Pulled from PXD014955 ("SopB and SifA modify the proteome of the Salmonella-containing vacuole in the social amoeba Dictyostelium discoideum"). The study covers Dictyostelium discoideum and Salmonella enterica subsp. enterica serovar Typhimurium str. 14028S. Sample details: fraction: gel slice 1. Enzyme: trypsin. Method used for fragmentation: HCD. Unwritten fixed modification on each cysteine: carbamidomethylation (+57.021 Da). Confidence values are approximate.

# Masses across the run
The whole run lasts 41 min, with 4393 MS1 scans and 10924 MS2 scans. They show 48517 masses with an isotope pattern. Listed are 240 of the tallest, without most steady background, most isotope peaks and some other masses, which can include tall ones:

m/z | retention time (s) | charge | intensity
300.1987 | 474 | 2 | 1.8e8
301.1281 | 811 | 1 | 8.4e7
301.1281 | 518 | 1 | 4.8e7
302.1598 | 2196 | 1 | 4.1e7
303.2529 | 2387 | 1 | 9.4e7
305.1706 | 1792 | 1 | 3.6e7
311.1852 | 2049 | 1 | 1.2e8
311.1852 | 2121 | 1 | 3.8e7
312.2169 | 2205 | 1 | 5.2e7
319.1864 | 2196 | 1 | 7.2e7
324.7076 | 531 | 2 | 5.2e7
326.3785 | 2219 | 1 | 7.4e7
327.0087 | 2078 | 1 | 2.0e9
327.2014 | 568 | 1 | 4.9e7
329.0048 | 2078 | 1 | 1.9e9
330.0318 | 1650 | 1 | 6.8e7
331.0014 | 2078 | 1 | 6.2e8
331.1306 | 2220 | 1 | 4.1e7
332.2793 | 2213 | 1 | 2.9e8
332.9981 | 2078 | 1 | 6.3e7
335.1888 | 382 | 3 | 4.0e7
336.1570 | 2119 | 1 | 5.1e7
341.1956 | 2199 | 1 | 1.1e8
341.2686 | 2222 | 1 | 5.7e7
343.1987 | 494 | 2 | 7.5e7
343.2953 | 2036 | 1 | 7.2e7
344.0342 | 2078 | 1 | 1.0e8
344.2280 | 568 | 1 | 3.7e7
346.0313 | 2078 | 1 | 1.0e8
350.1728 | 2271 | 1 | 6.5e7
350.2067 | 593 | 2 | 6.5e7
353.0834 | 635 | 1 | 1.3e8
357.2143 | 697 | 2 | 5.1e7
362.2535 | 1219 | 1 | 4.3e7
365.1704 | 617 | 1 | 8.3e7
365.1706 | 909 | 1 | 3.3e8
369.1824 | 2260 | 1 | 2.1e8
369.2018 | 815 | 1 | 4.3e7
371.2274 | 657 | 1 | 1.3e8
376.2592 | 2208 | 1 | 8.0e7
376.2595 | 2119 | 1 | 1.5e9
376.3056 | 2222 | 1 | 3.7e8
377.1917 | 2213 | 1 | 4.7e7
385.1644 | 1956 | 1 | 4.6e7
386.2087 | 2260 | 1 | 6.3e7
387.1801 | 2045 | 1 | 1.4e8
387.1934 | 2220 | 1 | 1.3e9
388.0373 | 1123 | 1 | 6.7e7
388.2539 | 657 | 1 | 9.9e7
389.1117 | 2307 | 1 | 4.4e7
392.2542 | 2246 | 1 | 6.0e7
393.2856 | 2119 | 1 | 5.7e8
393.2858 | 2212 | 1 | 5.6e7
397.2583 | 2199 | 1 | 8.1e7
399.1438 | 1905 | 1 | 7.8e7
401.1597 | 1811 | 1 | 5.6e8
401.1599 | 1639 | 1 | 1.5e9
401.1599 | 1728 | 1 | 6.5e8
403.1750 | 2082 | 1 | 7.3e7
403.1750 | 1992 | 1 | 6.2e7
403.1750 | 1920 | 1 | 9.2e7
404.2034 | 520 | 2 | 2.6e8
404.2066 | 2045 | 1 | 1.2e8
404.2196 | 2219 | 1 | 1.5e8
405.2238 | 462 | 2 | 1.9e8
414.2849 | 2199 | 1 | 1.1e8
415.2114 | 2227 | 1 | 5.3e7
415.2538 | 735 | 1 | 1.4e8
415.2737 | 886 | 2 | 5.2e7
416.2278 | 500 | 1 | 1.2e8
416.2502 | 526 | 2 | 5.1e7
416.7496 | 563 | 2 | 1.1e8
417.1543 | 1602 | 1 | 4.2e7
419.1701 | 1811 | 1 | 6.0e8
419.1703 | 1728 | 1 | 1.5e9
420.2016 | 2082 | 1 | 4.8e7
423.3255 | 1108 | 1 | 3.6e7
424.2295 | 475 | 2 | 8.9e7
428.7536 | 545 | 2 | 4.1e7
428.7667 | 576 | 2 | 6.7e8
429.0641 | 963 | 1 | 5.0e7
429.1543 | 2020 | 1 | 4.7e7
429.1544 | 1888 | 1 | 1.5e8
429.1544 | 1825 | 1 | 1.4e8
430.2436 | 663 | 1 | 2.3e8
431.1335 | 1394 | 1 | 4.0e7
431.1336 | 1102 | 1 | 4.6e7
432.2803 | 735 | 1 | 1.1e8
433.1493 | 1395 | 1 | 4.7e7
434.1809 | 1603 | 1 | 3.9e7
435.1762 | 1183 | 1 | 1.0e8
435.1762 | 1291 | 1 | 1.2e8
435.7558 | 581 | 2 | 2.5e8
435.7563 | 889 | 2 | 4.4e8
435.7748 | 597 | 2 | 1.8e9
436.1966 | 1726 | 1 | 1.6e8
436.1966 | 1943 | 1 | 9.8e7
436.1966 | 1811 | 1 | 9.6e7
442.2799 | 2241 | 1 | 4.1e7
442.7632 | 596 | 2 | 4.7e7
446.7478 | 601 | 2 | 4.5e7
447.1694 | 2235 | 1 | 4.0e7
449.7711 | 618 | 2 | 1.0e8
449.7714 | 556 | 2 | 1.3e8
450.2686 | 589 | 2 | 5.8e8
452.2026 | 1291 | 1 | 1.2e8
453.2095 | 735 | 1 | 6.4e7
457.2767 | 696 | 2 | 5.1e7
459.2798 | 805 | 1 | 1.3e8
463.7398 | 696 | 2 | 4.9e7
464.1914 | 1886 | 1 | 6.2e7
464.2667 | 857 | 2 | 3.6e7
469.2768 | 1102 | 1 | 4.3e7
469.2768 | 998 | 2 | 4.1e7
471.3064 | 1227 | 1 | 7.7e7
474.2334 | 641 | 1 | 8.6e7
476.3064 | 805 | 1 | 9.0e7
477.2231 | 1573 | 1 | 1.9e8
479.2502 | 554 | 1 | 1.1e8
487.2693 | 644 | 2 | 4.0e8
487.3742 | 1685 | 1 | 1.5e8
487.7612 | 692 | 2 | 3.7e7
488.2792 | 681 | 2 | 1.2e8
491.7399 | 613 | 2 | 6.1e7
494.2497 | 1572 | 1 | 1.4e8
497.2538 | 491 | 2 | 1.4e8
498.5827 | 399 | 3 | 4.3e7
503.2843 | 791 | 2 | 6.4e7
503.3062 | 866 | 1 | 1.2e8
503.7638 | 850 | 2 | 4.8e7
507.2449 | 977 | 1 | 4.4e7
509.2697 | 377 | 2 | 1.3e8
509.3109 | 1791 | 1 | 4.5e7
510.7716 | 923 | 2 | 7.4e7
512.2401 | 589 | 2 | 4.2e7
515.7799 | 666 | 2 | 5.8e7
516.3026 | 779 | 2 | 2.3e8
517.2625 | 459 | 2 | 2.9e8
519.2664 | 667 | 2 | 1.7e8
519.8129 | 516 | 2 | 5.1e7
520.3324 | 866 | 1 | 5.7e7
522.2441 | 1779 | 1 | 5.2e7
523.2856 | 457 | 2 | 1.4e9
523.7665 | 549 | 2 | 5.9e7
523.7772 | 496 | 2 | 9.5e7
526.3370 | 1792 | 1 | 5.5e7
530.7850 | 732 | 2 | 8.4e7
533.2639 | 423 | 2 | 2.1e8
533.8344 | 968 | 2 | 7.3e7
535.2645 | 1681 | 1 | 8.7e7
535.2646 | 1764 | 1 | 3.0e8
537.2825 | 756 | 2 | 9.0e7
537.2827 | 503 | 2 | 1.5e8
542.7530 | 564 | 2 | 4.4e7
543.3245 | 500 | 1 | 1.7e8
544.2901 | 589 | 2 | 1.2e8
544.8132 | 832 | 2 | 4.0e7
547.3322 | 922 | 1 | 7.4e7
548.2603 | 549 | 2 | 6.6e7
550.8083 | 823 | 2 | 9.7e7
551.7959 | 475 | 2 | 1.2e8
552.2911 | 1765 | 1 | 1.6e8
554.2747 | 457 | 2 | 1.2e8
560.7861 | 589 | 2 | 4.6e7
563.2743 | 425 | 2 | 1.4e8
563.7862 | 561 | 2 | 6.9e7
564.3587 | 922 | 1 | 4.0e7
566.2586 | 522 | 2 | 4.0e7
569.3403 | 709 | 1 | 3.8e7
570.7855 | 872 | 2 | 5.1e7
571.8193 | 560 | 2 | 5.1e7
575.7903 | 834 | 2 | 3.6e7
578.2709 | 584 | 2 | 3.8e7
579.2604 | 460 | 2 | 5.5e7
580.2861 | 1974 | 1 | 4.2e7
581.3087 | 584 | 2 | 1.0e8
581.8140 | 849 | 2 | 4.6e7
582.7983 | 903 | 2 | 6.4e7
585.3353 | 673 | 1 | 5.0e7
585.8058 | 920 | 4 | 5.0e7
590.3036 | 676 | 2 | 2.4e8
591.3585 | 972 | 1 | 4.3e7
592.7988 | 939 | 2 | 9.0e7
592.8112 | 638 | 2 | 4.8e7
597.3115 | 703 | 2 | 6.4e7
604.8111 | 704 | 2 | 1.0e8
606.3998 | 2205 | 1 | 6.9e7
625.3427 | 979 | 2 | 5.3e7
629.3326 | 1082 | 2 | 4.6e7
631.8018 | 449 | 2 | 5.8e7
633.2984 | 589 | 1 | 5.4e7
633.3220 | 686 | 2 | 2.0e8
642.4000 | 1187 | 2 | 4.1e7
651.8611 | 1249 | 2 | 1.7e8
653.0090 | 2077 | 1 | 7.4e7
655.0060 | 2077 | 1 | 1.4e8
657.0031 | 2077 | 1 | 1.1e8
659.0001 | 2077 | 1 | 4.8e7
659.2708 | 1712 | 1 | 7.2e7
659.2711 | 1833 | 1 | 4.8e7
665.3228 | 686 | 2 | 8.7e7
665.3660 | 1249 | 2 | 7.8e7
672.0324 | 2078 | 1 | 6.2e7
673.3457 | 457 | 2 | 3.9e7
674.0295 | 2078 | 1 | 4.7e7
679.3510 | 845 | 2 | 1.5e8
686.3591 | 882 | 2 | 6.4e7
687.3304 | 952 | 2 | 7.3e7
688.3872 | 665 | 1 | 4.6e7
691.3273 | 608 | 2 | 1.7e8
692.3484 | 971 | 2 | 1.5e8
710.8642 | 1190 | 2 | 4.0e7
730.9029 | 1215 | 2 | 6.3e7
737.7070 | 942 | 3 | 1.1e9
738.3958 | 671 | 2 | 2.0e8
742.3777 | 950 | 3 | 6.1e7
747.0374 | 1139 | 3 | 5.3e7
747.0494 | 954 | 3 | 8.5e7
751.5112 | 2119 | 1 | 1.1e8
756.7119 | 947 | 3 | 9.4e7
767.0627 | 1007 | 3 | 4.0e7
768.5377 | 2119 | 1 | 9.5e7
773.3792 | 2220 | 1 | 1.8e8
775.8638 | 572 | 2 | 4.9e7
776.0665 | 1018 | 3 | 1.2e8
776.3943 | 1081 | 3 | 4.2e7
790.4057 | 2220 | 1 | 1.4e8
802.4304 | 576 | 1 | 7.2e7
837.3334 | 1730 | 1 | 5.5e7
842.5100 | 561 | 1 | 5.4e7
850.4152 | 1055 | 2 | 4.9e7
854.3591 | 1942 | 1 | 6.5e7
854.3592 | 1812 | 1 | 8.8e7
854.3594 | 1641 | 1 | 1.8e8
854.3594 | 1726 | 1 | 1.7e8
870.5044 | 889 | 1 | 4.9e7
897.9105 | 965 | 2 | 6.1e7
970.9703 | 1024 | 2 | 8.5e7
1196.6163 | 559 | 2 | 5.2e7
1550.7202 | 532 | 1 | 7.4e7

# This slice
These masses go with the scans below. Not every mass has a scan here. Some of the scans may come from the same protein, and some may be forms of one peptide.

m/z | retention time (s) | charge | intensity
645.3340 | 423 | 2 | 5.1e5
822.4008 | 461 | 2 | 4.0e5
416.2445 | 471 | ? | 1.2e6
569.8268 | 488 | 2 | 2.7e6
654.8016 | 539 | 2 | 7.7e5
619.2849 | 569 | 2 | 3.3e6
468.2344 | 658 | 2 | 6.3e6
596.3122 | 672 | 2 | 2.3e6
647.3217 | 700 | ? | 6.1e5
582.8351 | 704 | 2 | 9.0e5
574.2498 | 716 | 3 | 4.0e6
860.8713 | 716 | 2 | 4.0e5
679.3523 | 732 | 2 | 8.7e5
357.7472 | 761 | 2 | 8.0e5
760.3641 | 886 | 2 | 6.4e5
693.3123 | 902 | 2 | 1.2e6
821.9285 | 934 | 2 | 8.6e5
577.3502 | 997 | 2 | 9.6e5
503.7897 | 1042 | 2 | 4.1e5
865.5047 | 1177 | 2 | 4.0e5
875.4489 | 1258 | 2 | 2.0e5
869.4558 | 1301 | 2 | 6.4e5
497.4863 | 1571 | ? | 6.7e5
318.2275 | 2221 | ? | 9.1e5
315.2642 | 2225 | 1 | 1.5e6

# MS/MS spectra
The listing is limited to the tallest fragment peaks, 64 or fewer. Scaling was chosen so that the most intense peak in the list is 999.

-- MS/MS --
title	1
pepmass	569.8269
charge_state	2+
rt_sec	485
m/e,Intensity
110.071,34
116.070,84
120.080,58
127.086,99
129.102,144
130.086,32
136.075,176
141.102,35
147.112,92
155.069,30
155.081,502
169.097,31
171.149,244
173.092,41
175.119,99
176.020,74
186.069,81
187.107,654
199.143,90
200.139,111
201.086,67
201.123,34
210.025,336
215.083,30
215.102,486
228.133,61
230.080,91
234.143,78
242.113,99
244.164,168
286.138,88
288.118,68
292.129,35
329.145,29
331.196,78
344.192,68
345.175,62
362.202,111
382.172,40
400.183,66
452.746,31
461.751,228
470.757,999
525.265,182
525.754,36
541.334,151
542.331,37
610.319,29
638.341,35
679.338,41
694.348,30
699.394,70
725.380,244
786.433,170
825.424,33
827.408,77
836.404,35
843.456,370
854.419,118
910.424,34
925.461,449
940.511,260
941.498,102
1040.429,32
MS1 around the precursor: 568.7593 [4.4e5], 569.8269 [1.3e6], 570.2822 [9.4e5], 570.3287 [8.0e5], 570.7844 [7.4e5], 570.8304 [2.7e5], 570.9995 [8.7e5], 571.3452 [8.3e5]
Matched peaks:
y1: 147.112
y2: 244.164
y3: 331.196
y5: 541.334
y8: 786.433
y9: 843.456
y10: 940.511
y10(2+): 470.757
b2: 199.143
y1-H2O: 129.102
y1-NH3: 130.086
y10-H2O(2+): 461.751
a2: 171.149
int PGS: 242.113
int PGSS: 329.145
int PGSSA: 400.183
Plausible peptides:
#1 VVPGSSAPISPK, near certain
Protein: Ras-related protein Rab-1A (rab1A, P34139)

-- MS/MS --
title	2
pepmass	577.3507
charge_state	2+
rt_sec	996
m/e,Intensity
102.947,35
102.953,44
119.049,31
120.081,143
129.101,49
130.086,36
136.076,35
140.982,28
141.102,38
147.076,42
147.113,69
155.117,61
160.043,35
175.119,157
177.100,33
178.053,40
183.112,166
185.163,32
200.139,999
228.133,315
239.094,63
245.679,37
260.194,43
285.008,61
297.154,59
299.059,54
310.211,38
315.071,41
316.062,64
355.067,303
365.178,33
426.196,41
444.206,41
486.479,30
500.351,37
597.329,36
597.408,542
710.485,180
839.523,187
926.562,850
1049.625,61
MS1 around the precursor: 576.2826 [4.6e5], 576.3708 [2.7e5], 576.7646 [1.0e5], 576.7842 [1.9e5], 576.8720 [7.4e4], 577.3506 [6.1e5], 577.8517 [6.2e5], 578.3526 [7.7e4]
Matched peaks:
y1: 175.119
y4: 500.351
y5: 597.408
y6: 710.485
y7: 839.523
y8: 926.562
b2: 228.133
b4: 444.206
b3-H2O: 297.154
b4-H2O: 426.196
a2: 200.139
int PLV: 310.211
Plausible peptides:
#1 NLSEIPLVIR, near certain
Protein: Uncharacterized protein (DDB_G0269288, Q55ED2)

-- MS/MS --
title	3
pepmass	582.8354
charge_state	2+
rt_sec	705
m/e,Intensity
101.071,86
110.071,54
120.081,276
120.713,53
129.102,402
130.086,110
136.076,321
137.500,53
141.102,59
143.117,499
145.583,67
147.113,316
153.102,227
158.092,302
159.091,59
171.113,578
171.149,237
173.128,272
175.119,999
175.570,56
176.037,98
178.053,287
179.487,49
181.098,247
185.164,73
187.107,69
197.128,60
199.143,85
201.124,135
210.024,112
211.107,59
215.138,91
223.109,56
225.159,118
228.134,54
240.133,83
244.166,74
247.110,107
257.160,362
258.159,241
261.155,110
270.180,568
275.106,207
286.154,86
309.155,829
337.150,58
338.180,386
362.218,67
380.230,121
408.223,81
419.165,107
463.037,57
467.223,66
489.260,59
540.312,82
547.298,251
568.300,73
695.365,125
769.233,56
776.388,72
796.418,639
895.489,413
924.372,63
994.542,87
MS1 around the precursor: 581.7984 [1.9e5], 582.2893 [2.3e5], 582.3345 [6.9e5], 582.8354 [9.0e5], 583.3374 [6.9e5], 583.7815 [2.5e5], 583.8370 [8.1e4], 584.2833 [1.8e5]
Matched peaks:
y1: 147.113
y6: 695.365
y7: 796.418
y8: 895.489
y9: 994.542
b2: 171.113
b3: 270.180
y1-H2O: 129.102
y1-NH3: 130.086
y9-NH3(2+): 489.260
b2-H2O: 153.102
a2: 143.117
Y immonium: 136.076
Plausible peptides:
#1 GIVVTGTNIYK, near certain
Protein: Myosin IE heavy chain (myoE, Q03479)

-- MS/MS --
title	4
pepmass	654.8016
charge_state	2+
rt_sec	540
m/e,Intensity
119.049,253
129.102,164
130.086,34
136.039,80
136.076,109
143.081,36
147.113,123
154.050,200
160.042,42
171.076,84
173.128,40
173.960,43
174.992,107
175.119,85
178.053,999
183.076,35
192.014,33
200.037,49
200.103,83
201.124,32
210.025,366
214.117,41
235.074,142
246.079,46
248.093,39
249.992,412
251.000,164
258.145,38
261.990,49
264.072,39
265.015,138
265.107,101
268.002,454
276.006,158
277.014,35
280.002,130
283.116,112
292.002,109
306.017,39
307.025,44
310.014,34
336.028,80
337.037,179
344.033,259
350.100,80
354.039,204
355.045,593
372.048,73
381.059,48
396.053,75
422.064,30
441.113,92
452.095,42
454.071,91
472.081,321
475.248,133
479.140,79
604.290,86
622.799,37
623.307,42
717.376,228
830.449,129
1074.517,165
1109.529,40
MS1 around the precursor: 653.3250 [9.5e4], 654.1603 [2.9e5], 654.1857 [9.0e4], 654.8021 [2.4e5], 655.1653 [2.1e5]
Matched peaks:
y1: 147.113
y4: 475.248
y5: 604.290
y6: 717.376
y7: 830.449
y9: 1074.517
b2: 235.074
b3: 350.100
b4: 479.140
y1-H2O: 129.102
y1-NH3: 130.086
y2-H2O: 258.145
b2-CH4SO: 171.076
p-CH4SO(2+): 622.799
p-CH4SO(2+) M+1: 623.307
Plausible peptides:
#1 SM(ox)DEILEAQEK, very likely
Protein: a variant or close relative of cAMP-regulated D2 protein (D2, P18142)

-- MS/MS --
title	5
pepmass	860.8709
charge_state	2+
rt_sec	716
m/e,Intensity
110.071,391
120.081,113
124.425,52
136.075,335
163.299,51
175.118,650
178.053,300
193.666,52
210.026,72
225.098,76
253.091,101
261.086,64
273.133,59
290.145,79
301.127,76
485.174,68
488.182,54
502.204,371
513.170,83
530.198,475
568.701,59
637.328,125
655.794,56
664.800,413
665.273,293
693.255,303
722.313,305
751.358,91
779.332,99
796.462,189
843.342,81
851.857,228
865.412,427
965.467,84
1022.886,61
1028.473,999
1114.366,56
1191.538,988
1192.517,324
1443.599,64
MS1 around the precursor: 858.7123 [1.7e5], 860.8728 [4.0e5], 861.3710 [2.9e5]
Matched peaks:
y1: 175.118
y2: 290.145
y5: 637.328
y7: 865.412
y8: 1028.473
y9: 1191.538
y10(2+): 664.800
y11(2+): 722.313
y12(2+): 779.332
b4: 530.198
b5: 693.255
y10-H2O(2+): 655.794
b2-NH3: 261.086
b4-NH3: 513.170
a4: 502.204
p-H2O(2+): 851.857
int DH-CO: 225.098
int DH: 253.091
int HY-CO: 273.133
int HY: 301.127
H immonium: 110.071
F immonium: 120.081
Y immonium: 136.075
Plausible peptides:
#1 YNDHYYNNSFLDR, near certain
Protein: Uncharacterized protein (DDB_G0272550, Q559I6)

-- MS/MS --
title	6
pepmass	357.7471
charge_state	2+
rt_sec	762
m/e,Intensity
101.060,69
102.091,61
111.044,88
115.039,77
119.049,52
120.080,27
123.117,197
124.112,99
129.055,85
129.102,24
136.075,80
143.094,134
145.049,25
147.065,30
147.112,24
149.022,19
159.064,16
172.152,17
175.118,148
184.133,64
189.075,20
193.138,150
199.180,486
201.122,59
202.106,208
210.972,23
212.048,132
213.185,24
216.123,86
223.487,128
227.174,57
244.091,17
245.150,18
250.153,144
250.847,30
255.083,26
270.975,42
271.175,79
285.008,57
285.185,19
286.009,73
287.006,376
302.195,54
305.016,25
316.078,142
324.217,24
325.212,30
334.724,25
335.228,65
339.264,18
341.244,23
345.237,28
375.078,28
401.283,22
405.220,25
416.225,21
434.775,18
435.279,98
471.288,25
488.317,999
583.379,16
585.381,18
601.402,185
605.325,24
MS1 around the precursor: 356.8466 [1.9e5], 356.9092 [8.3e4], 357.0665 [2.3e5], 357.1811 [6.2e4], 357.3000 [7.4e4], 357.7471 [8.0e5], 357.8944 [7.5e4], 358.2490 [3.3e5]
Matched peaks: none
Plausible peptides: no peptide assigned

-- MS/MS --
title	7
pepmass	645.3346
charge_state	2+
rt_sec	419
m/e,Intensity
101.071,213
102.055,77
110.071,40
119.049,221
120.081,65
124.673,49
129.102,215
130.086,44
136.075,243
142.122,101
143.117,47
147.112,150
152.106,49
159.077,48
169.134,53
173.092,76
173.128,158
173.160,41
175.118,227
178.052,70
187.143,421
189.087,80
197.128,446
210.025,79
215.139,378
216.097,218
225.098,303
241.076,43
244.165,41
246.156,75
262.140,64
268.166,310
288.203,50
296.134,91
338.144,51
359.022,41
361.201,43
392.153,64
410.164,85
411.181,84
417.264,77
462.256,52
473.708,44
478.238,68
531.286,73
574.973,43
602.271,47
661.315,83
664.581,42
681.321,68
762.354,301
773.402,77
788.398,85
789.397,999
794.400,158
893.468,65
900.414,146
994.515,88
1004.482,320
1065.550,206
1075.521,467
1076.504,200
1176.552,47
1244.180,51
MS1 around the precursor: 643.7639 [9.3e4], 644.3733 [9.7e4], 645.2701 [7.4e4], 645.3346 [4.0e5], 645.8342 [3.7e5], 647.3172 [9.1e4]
Matched peaks:
y1: 147.112
y2: 262.140
y4: 462.256
y7: 789.397
y9: 1004.482
y10: 1075.521
y11: 1176.552
b2: 215.139
y1-H2O: 129.102
y1-NH3: 130.086
y8-NH3: 900.414
b2-H2O: 197.128
b3-H2O: 268.166
a2: 187.143
int AS: 159.077
int TA: 173.092
int SQ: 216.097
Q immonium: 101.071
Plausible peptides:
#1 LTASQPTQ(deam)TVDK, very likely
Protein: Ras-related protein Rab-1A (rab1A, P34139)

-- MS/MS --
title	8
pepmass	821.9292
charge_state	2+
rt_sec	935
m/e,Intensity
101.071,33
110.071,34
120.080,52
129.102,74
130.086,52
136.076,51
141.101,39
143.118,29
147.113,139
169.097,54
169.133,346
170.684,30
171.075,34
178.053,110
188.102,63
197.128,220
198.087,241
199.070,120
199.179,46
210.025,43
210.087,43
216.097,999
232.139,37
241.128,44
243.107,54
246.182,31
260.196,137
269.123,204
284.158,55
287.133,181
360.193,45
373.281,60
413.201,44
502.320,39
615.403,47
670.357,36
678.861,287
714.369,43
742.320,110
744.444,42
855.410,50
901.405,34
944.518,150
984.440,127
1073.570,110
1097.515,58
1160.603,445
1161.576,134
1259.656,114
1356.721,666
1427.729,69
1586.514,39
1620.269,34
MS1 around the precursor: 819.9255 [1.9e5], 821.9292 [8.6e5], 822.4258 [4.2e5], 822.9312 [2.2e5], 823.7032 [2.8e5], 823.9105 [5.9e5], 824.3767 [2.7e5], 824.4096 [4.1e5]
Matched peaks:
y1: 147.113
y2: 260.196
y3: 373.281
y4: 502.320
y5: 615.403
y6: 744.444
y8: 944.518
y9: 1073.570
y10: 1160.603
y11: 1259.656
y12: 1356.721
y12(2+): 678.861
y13(2+): 714.369
b2: 216.097
b3: 287.133
y1-H2O: 129.102
y1-NH3: 130.086
y12-NH3(2+): 670.357
b2-H2O: 198.087
b2-NH3: 199.070
b3-H2O: 269.123
a2: 188.102
int AP-CO: 141.101
int AP: 169.097
int PV-CO: 169.133
int PV: 197.128
int PVS: 284.158
int PVSE: 413.201
Plausible peptides:
#1 NTAPVSEAEEIEILK, near certain
Protein: ATP synthase peripheral stalk subunit OSCP, mitochondrial (atp5po, Q54RA8)

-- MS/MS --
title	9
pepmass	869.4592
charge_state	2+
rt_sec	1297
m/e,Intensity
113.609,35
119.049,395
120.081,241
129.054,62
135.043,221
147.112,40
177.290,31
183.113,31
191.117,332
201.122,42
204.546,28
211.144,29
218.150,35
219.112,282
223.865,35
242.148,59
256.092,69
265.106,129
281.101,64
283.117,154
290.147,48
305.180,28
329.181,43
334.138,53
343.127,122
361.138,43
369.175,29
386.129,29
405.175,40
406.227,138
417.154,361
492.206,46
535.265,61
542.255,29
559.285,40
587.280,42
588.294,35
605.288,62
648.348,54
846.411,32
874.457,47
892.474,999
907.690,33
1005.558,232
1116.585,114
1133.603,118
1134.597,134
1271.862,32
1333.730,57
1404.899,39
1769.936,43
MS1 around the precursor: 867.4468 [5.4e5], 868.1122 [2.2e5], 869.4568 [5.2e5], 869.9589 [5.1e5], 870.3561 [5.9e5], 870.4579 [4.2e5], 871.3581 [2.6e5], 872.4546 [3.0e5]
Matched peaks:
y1: 147.112
y2: 218.150
y3: 305.180
y4: 406.227
y5: 535.265
y6: 648.348
y8: 892.474
y9: 1005.558
y10: 1133.603
y12: 1333.730
b2: 219.112
b3: 290.147
b4: 405.175
b5: 492.206
b6: 605.288
y2-NH3: 201.122
y8-H2O: 874.457
y10-NH3: 1116.585
b6-H2O: 587.280
a2: 191.117
int IP: 211.144
int LQ: 242.148
int SLQ: 329.181
int FAD: 334.138
F immonium: 120.081
y10 M+1: 1134.597
Plausible peptides:
#1 AFADSLQIPFLETSAK, near certain
Protein: Ras-related protein Rab-1A (rab1A, P34139)

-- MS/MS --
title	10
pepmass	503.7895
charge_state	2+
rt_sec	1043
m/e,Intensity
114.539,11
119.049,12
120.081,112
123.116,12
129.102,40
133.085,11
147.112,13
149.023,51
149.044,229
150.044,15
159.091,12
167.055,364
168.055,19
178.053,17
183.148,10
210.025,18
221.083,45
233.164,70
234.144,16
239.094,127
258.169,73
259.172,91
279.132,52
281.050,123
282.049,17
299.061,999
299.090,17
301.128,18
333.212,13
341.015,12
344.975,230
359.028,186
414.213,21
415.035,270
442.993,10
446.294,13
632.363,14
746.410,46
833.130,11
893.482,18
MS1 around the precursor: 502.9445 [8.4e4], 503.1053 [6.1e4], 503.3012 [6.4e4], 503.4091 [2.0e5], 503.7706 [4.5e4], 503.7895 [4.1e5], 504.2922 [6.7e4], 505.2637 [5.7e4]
Matched peaks:
y1: 147.112
y2: 234.144
y3: 333.212
y4: 446.294
y5: 632.363
y6: 746.410
y7: 893.482
y1-H2O: 129.102
a2: 233.164
F immonium: 120.081
W immonium: 159.091
Plausible peptides:
#1 LFNWLVSK, very likely
Protein: Myosin IE heavy chain (myoE, Q03479)

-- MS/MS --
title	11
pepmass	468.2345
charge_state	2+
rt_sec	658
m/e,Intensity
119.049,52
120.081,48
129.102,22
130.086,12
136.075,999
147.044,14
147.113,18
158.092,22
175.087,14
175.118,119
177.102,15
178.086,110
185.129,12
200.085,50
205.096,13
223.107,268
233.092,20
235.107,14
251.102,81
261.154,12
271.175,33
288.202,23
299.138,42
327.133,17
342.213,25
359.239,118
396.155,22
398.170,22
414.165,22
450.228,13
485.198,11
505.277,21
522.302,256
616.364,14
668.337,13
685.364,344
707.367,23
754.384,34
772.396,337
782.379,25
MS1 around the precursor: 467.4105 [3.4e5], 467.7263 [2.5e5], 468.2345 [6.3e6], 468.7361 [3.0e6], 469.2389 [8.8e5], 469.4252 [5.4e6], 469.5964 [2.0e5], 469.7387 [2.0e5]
Matched peaks:
y1: 175.118
y2: 288.202
y3: 359.239
y4: 522.302
y5: 685.364
y6: 772.396
b2: 251.102
b3: 414.165
y1-NH3: 158.092
y2-NH3: 271.175
y3-NH3: 342.213
y4-NH3: 505.277
y5-NH3: 668.337
y6-H2O: 754.384
b2-H2O: 233.092
b3-H2O: 396.155
a2: 223.107
int AL: 185.129
int YA: 235.107
int YY-CO: 299.138
int YY: 327.133
int YYA: 398.170
int SYYA: 485.198
Y immonium: 136.075
Plausible peptides:
#1 YSYYALR, near certain
Protein: Uncharacterized protein (DDB_G0272550, Q559I6)

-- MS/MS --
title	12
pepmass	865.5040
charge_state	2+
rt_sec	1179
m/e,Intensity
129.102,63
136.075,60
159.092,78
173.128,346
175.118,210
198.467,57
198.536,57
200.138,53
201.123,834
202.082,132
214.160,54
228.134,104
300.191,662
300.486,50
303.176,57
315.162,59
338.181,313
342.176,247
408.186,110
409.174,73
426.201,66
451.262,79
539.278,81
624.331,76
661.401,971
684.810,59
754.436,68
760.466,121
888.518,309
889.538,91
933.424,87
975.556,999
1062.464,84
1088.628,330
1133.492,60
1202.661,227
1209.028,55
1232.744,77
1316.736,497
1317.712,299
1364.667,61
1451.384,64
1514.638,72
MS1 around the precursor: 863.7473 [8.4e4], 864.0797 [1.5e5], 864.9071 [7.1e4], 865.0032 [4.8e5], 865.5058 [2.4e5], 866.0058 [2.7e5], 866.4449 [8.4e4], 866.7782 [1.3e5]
Matched peaks:
y1: 175.118
y2: 338.181
y3: 451.262
y5: 661.401
y6: 760.466
y7: 888.518
y8: 975.556
y9: 1088.628
y10: 1202.661
y11: 1316.736
b2: 201.123
b3: 300.191
b7: 754.436
b6-NH3: 624.331
a2: 173.128
int IN-CO: 200.138
int IN: 228.134
int INN: 342.176
Y immonium: 136.075
Plausible peptides:
#1 SLVINNLSQVPLIYR as its M+1 isotope, near certain
Protein: Uncharacterized protein (DDB_G0269288, Q55ED2)

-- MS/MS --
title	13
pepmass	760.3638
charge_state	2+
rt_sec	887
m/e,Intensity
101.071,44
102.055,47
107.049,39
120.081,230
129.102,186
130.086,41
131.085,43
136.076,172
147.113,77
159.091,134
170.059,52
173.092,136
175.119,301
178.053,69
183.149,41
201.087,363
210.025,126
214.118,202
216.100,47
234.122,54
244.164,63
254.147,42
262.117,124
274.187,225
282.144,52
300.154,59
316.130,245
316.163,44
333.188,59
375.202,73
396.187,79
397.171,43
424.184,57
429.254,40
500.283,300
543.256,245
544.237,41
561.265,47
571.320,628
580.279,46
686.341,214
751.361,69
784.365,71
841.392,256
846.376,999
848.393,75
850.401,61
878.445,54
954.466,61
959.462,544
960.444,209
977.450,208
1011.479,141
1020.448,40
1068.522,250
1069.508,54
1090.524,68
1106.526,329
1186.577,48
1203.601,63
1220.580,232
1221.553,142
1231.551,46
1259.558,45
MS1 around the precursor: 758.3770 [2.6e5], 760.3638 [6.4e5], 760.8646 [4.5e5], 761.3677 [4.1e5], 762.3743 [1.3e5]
Matched peaks:
y1: 175.119
y2: 274.187
y4: 500.283
y5: 571.320
y6: 686.341
y7: 846.376
y8: 959.462
y9: 1106.526
y10: 1220.580
b2: 201.087
b3: 300.154
b5: 561.265
b9: 1020.448
b3-H2O: 282.144
b4-H2O: 396.187
b4-NH3: 397.171
b5-H2O: 543.256
b5-NH3: 544.237
a1: 102.055
a2: 173.092
p-H2O(2+): 751.361
int VN: 214.118
int NF-CO: 234.122
int NF: 262.117
int NFI: 375.202
F immonium: 120.081
Plausible peptides:
#1 EAVNFICDAPEVR, near certain
Protein: Probable methylmalonate-semialdehyde/malonate-semialdehyde dehydrogenase [acylating], mitochondrial (mmsdh, Q54I10)

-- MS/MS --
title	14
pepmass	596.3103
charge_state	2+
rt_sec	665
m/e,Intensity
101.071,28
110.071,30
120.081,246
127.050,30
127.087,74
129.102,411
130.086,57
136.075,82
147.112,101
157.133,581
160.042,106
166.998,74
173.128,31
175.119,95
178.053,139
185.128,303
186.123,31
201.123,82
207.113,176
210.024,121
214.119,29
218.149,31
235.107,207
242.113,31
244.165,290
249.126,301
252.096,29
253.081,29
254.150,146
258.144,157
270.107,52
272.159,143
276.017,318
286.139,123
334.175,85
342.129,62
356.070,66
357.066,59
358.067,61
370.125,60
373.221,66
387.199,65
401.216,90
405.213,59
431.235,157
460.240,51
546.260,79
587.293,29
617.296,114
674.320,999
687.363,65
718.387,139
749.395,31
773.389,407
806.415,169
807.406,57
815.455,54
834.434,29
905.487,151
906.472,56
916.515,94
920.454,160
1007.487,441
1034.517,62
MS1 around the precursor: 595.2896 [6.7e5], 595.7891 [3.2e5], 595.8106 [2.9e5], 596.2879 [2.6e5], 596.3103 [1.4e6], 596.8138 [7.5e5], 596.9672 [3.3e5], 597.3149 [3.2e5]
Matched peaks:
y1: 175.119
y4: 431.235
y5: 546.260
y6: 617.296
y7: 674.320
y8: 773.389
y8(2+): 387.199
y9: 920.454
y10: 1007.487
b2: 185.128
b3: 272.159
b3-H2O: 254.150
b4-H2O: 401.216
a2: 157.133
a3: 244.165
int IS-CO: 173.128
int IS: 201.123
int SF-CO: 207.113
int SF: 235.107
int SFV: 334.175
Q immonium: 101.071
F immonium: 120.081
Plausible peptides:
#1 AISFVGADQAGR, near certain
Protein: Probable methylmalonate-semialdehyde/malonate-semialdehyde dehydrogenase [acylating], mitochondrial (mmsdh, Q54I10)

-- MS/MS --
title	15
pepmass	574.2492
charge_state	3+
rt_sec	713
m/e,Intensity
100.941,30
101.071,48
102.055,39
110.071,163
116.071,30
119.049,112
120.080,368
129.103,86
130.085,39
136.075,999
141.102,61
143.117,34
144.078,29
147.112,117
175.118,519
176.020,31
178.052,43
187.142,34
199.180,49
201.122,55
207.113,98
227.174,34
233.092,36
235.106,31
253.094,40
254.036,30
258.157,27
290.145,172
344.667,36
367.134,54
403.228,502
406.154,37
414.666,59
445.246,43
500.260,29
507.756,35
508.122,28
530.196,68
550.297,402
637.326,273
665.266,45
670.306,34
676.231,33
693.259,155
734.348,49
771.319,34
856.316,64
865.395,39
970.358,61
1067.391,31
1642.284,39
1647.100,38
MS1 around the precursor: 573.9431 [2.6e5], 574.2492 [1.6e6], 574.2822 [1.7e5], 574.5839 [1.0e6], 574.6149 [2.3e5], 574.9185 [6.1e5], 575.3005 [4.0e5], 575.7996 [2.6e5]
Same neutral mass as scan 5, in a different charge state and at about the same time. The peaks in common include that scan's b4, b5, y1, y2 and y5.
Matched peaks:
y1: 175.118
y2: 290.145
y3: 403.228
y4: 550.297
y5: 637.326
b4: 530.196
b5: 693.259
b6: 856.316
b7: 970.358
y6-NH3: 734.348
b5-NH3: 676.231
b8-NH3: 1067.391
a5: 665.266
int SF-CO: 207.113
int SF: 235.106
int DH: 253.094
int NDH: 367.134
H immonium: 110.071
F immonium: 120.080
Y immonium: 136.075
Plausible peptides:
#1 YNDHYYNNSFLDR, near certain
Protein: Uncharacterized protein (DDB_G0272550, Q559I6)

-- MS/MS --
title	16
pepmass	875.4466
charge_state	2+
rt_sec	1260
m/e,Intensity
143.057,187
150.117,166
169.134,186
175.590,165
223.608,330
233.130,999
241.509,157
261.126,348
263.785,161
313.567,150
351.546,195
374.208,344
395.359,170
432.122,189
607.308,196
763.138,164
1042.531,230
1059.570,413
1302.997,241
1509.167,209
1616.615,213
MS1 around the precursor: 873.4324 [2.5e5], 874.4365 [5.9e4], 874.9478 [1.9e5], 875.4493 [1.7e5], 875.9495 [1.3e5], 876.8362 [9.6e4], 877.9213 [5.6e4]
Matched peaks:
y6: 607.308
y10: 1059.570
b2: 261.126
b3: 374.208
a2: 233.130
Plausible peptides:
#1 M(ox)LLDSNPLLEAFGNAK as its M+1 isotope, toss-up
Protein: Myosin IE heavy chain (myoE, Q03479), if the peptide is right

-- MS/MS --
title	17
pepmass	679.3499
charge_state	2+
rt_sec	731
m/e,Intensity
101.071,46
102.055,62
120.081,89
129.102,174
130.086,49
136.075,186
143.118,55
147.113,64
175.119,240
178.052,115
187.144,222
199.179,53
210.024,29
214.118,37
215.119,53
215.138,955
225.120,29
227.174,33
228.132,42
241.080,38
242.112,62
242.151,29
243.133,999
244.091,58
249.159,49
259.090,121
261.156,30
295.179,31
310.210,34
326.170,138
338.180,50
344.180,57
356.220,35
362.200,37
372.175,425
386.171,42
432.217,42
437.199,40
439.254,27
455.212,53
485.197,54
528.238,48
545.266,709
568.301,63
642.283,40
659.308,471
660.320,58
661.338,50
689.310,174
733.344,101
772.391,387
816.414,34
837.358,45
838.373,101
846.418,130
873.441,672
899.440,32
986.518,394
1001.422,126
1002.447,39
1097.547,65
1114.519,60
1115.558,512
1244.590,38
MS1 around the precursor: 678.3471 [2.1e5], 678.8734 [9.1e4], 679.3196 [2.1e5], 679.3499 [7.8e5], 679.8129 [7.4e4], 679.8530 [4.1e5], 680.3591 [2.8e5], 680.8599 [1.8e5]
Matched peaks:
y1: 175.119
y5: 545.266
y6: 659.308
y7: 772.391
y8: 873.441
y9: 986.518
y10: 1115.558
b2: 243.133
b3: 372.175
y5-NH3: 528.238
y6-NH3: 642.283
y10-H2O: 1097.547
b2-H2O: 225.120
b5-H2O: 568.301
a2: 215.138
a3: 344.180
int LN: 228.132
int EE-H2O: 241.080
int PGS: 242.112
int EE: 259.090
E immonium: 102.055
Plausible peptides:
#1 IEELTLNPGSER, near certain
Protein: Uncharacterized protein (DDB_G0269288, Q55ED2)

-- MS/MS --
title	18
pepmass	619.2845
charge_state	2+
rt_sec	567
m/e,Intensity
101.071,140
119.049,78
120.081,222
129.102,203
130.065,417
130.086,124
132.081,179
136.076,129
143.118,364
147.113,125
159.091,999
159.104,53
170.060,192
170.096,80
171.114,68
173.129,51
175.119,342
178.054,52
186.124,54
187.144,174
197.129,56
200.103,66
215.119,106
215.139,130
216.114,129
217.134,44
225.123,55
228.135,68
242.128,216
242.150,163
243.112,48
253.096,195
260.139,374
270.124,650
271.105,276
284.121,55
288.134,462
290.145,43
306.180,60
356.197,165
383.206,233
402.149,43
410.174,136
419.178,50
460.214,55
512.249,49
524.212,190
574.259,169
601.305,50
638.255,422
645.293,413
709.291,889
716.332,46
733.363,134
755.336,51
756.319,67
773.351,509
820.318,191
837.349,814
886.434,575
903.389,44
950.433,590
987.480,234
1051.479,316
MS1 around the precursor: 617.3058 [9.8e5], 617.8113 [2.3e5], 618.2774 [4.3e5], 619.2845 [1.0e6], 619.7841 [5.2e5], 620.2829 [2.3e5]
Matched peaks:
y1: 175.119
y2: 290.145
y4: 524.212
y5: 638.255
y6: 709.291
y7: 837.349
y7(2+): 419.178
y8: 950.433
y9: 1051.479
b2: 288.134
y4-CH4SO: 460.214
y5-CH4SO: 574.259
y6-CH4SO: 645.293
y7-CH4SO: 773.351
y7-NH3: 820.318
y7-H2O(2+): 410.174
y8-CH4SO: 886.434
y9-CH4SO: 987.480
b2-H2O: 270.124
b3-H2O: 383.206
b4-NH3: 512.249
a2: 260.139
int TI-CO: 187.144
int TI-H2O: 197.129
int QA: 200.103
int TI: 215.139
int IQ: 242.150
Q immonium: 101.071
W immonium: 159.091
Plausible peptides:
#1 WTIQANSM(ox)DR, near certain
Protein: Uncharacterized protein (DDB_G0272550, Q559I6)

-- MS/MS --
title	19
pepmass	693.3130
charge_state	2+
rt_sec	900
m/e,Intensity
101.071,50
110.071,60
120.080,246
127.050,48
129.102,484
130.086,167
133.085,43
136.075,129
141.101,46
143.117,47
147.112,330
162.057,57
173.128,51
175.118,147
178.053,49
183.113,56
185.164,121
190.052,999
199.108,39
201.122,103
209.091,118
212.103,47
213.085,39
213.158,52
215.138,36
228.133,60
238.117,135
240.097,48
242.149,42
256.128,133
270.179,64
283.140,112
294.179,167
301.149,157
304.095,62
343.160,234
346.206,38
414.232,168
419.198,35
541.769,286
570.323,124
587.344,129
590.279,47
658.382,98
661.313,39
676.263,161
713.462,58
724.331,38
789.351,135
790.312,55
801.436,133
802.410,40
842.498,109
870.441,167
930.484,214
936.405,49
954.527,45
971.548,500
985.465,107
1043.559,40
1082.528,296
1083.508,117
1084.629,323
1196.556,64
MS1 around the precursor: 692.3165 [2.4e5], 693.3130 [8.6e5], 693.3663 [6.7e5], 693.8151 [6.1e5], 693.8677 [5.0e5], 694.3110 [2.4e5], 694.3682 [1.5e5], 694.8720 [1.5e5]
Matched peaks:
y1: 147.112
y2: 294.179
y4: 570.323
y6: 870.441
y7: 985.465
y8: 1082.528
y8(2+): 541.769
y9: 1196.556
b1: 190.052
b2: 304.095
y1-H2O: 129.102
y1-NH3: 130.086
y9-NH3(2+): 590.279
b2-CH4SO: 240.097
a1: 162.057
p-CH4SO(2+): 661.313
int PDYHYL: 789.351
H immonium: 110.071
F immonium: 120.080
Y immonium: 136.075
Plausible peptides:
#1 (ac)-M(ox)NPDYHYLFK, near certain
Protein: Ras-related protein Rab-1A (rab1A, P34139)

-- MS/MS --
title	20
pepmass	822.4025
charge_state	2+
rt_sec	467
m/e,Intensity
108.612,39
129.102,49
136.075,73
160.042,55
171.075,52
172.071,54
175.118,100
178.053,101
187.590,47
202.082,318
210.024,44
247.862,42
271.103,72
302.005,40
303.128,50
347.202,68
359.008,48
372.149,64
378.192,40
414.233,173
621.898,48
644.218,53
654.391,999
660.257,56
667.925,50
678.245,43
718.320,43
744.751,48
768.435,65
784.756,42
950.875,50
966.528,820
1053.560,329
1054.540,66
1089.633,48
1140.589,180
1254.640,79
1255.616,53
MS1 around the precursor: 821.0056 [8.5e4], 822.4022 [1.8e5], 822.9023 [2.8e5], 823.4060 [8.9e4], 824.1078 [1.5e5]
Matched peaks:
y1: 175.118
y3: 347.202
y6: 654.391
y7: 768.435
y9: 966.528
y10: 1053.560
y11: 1140.589
y12: 1254.640
b2: 202.082
b3-H2O: 271.103
b4-H2O: 372.149
b7-H2O: 660.257
int STN: 303.128
Plausible peptides:
#1 NSSTNSSPTNPPLTAR, near certain
Protein: Probable serine/threonine-protein kinase roco7 (roco7, Q55GE6)

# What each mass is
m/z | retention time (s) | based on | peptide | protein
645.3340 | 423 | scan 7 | LTASQPTQ(deam)TVDK | rab1A
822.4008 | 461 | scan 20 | NSSTNSSPTNPPLTAR | roco7
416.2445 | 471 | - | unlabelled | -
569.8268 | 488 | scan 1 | VVPGSSAPISPK | rab1A
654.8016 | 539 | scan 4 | SM(ox)DEILEAQEK | a variant or close relative of D2
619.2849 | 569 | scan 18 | WTIQANSM(ox)DR | Uncharacterized protein (Q559I6)
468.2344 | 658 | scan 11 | YSYYALR | Uncharacterized protein (Q559I6)
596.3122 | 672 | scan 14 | AISFVGADQAGR | mmsdh
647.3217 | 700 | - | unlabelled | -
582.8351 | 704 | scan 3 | GIVVTGTNIYK | myoE
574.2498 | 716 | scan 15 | YNDHYYNNSFLDR | Uncharacterized protein (Q559I6)
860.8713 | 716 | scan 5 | YNDHYYNNSFLDR | Uncharacterized protein (Q559I6)
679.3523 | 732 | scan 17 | IEELTLNPGSER | Uncharacterized protein (Q55ED2)
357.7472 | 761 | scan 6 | unlabelled | -
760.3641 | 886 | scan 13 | EAVNFICDAPEVR | mmsdh
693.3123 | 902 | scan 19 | (ac)-M(ox)NPDYHYLFK | rab1A
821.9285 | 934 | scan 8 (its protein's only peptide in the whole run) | NTAPVSEAEEIEILK | atp5po (rests on one peptide)
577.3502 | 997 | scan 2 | NLSEIPLVIR | Uncharacterized protein (Q55ED2)
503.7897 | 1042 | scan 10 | LFNWLVSK | myoE
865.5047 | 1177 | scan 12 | SLVINNLSQVPLIYR as its M+1 isotope | Uncharacterized protein (Q55ED2)
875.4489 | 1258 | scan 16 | M(ox)LLDSNPLLEAFGNAK as its M+1 isotope (uncertain) | myoE, if the peptide is right
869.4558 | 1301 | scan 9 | AFADSLQIPFLETSAK | rab1A
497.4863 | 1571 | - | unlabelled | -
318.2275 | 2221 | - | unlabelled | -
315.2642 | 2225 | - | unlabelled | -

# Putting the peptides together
- Scans 1, 7, 9 and 19: 4 peptides of Ras-related protein Rab-1A (rab1A, P34139). These scans cover residues 1-10, 138-153, 173-184 and 187-198 of its 202 residues.
- Scans 2, 12 and 17: 3 peptides of Uncharacterized protein (DDB_G0269288, Q55ED2). These scans cover residues 537-548, 1167-1181 and 2216-2225 of its 3683 residues.
- Scans 3 and 10: 2 peptides of Myosin IE heavy chain (myoE, Q03479). These scans cover residues 360-367 and 870-880 of its 1005 residues. Scan 16 may belong here too.
- Scans 5, 11, 15 and 18: 3 peptides of Uncharacterized protein (DDB_G0272550, Q559I6). These scans cover residues 34-40, 249-261 and 301-310 of its 547 residues.
- Scans 13 and 14: 2 peptides of Probable methylmalonate-semialdehyde/malonate-semialdehyde dehydrogenase [acylating], mitochondrial (mmsdh, Q54I10). These scans cover residues 233-257 of its 528 residues.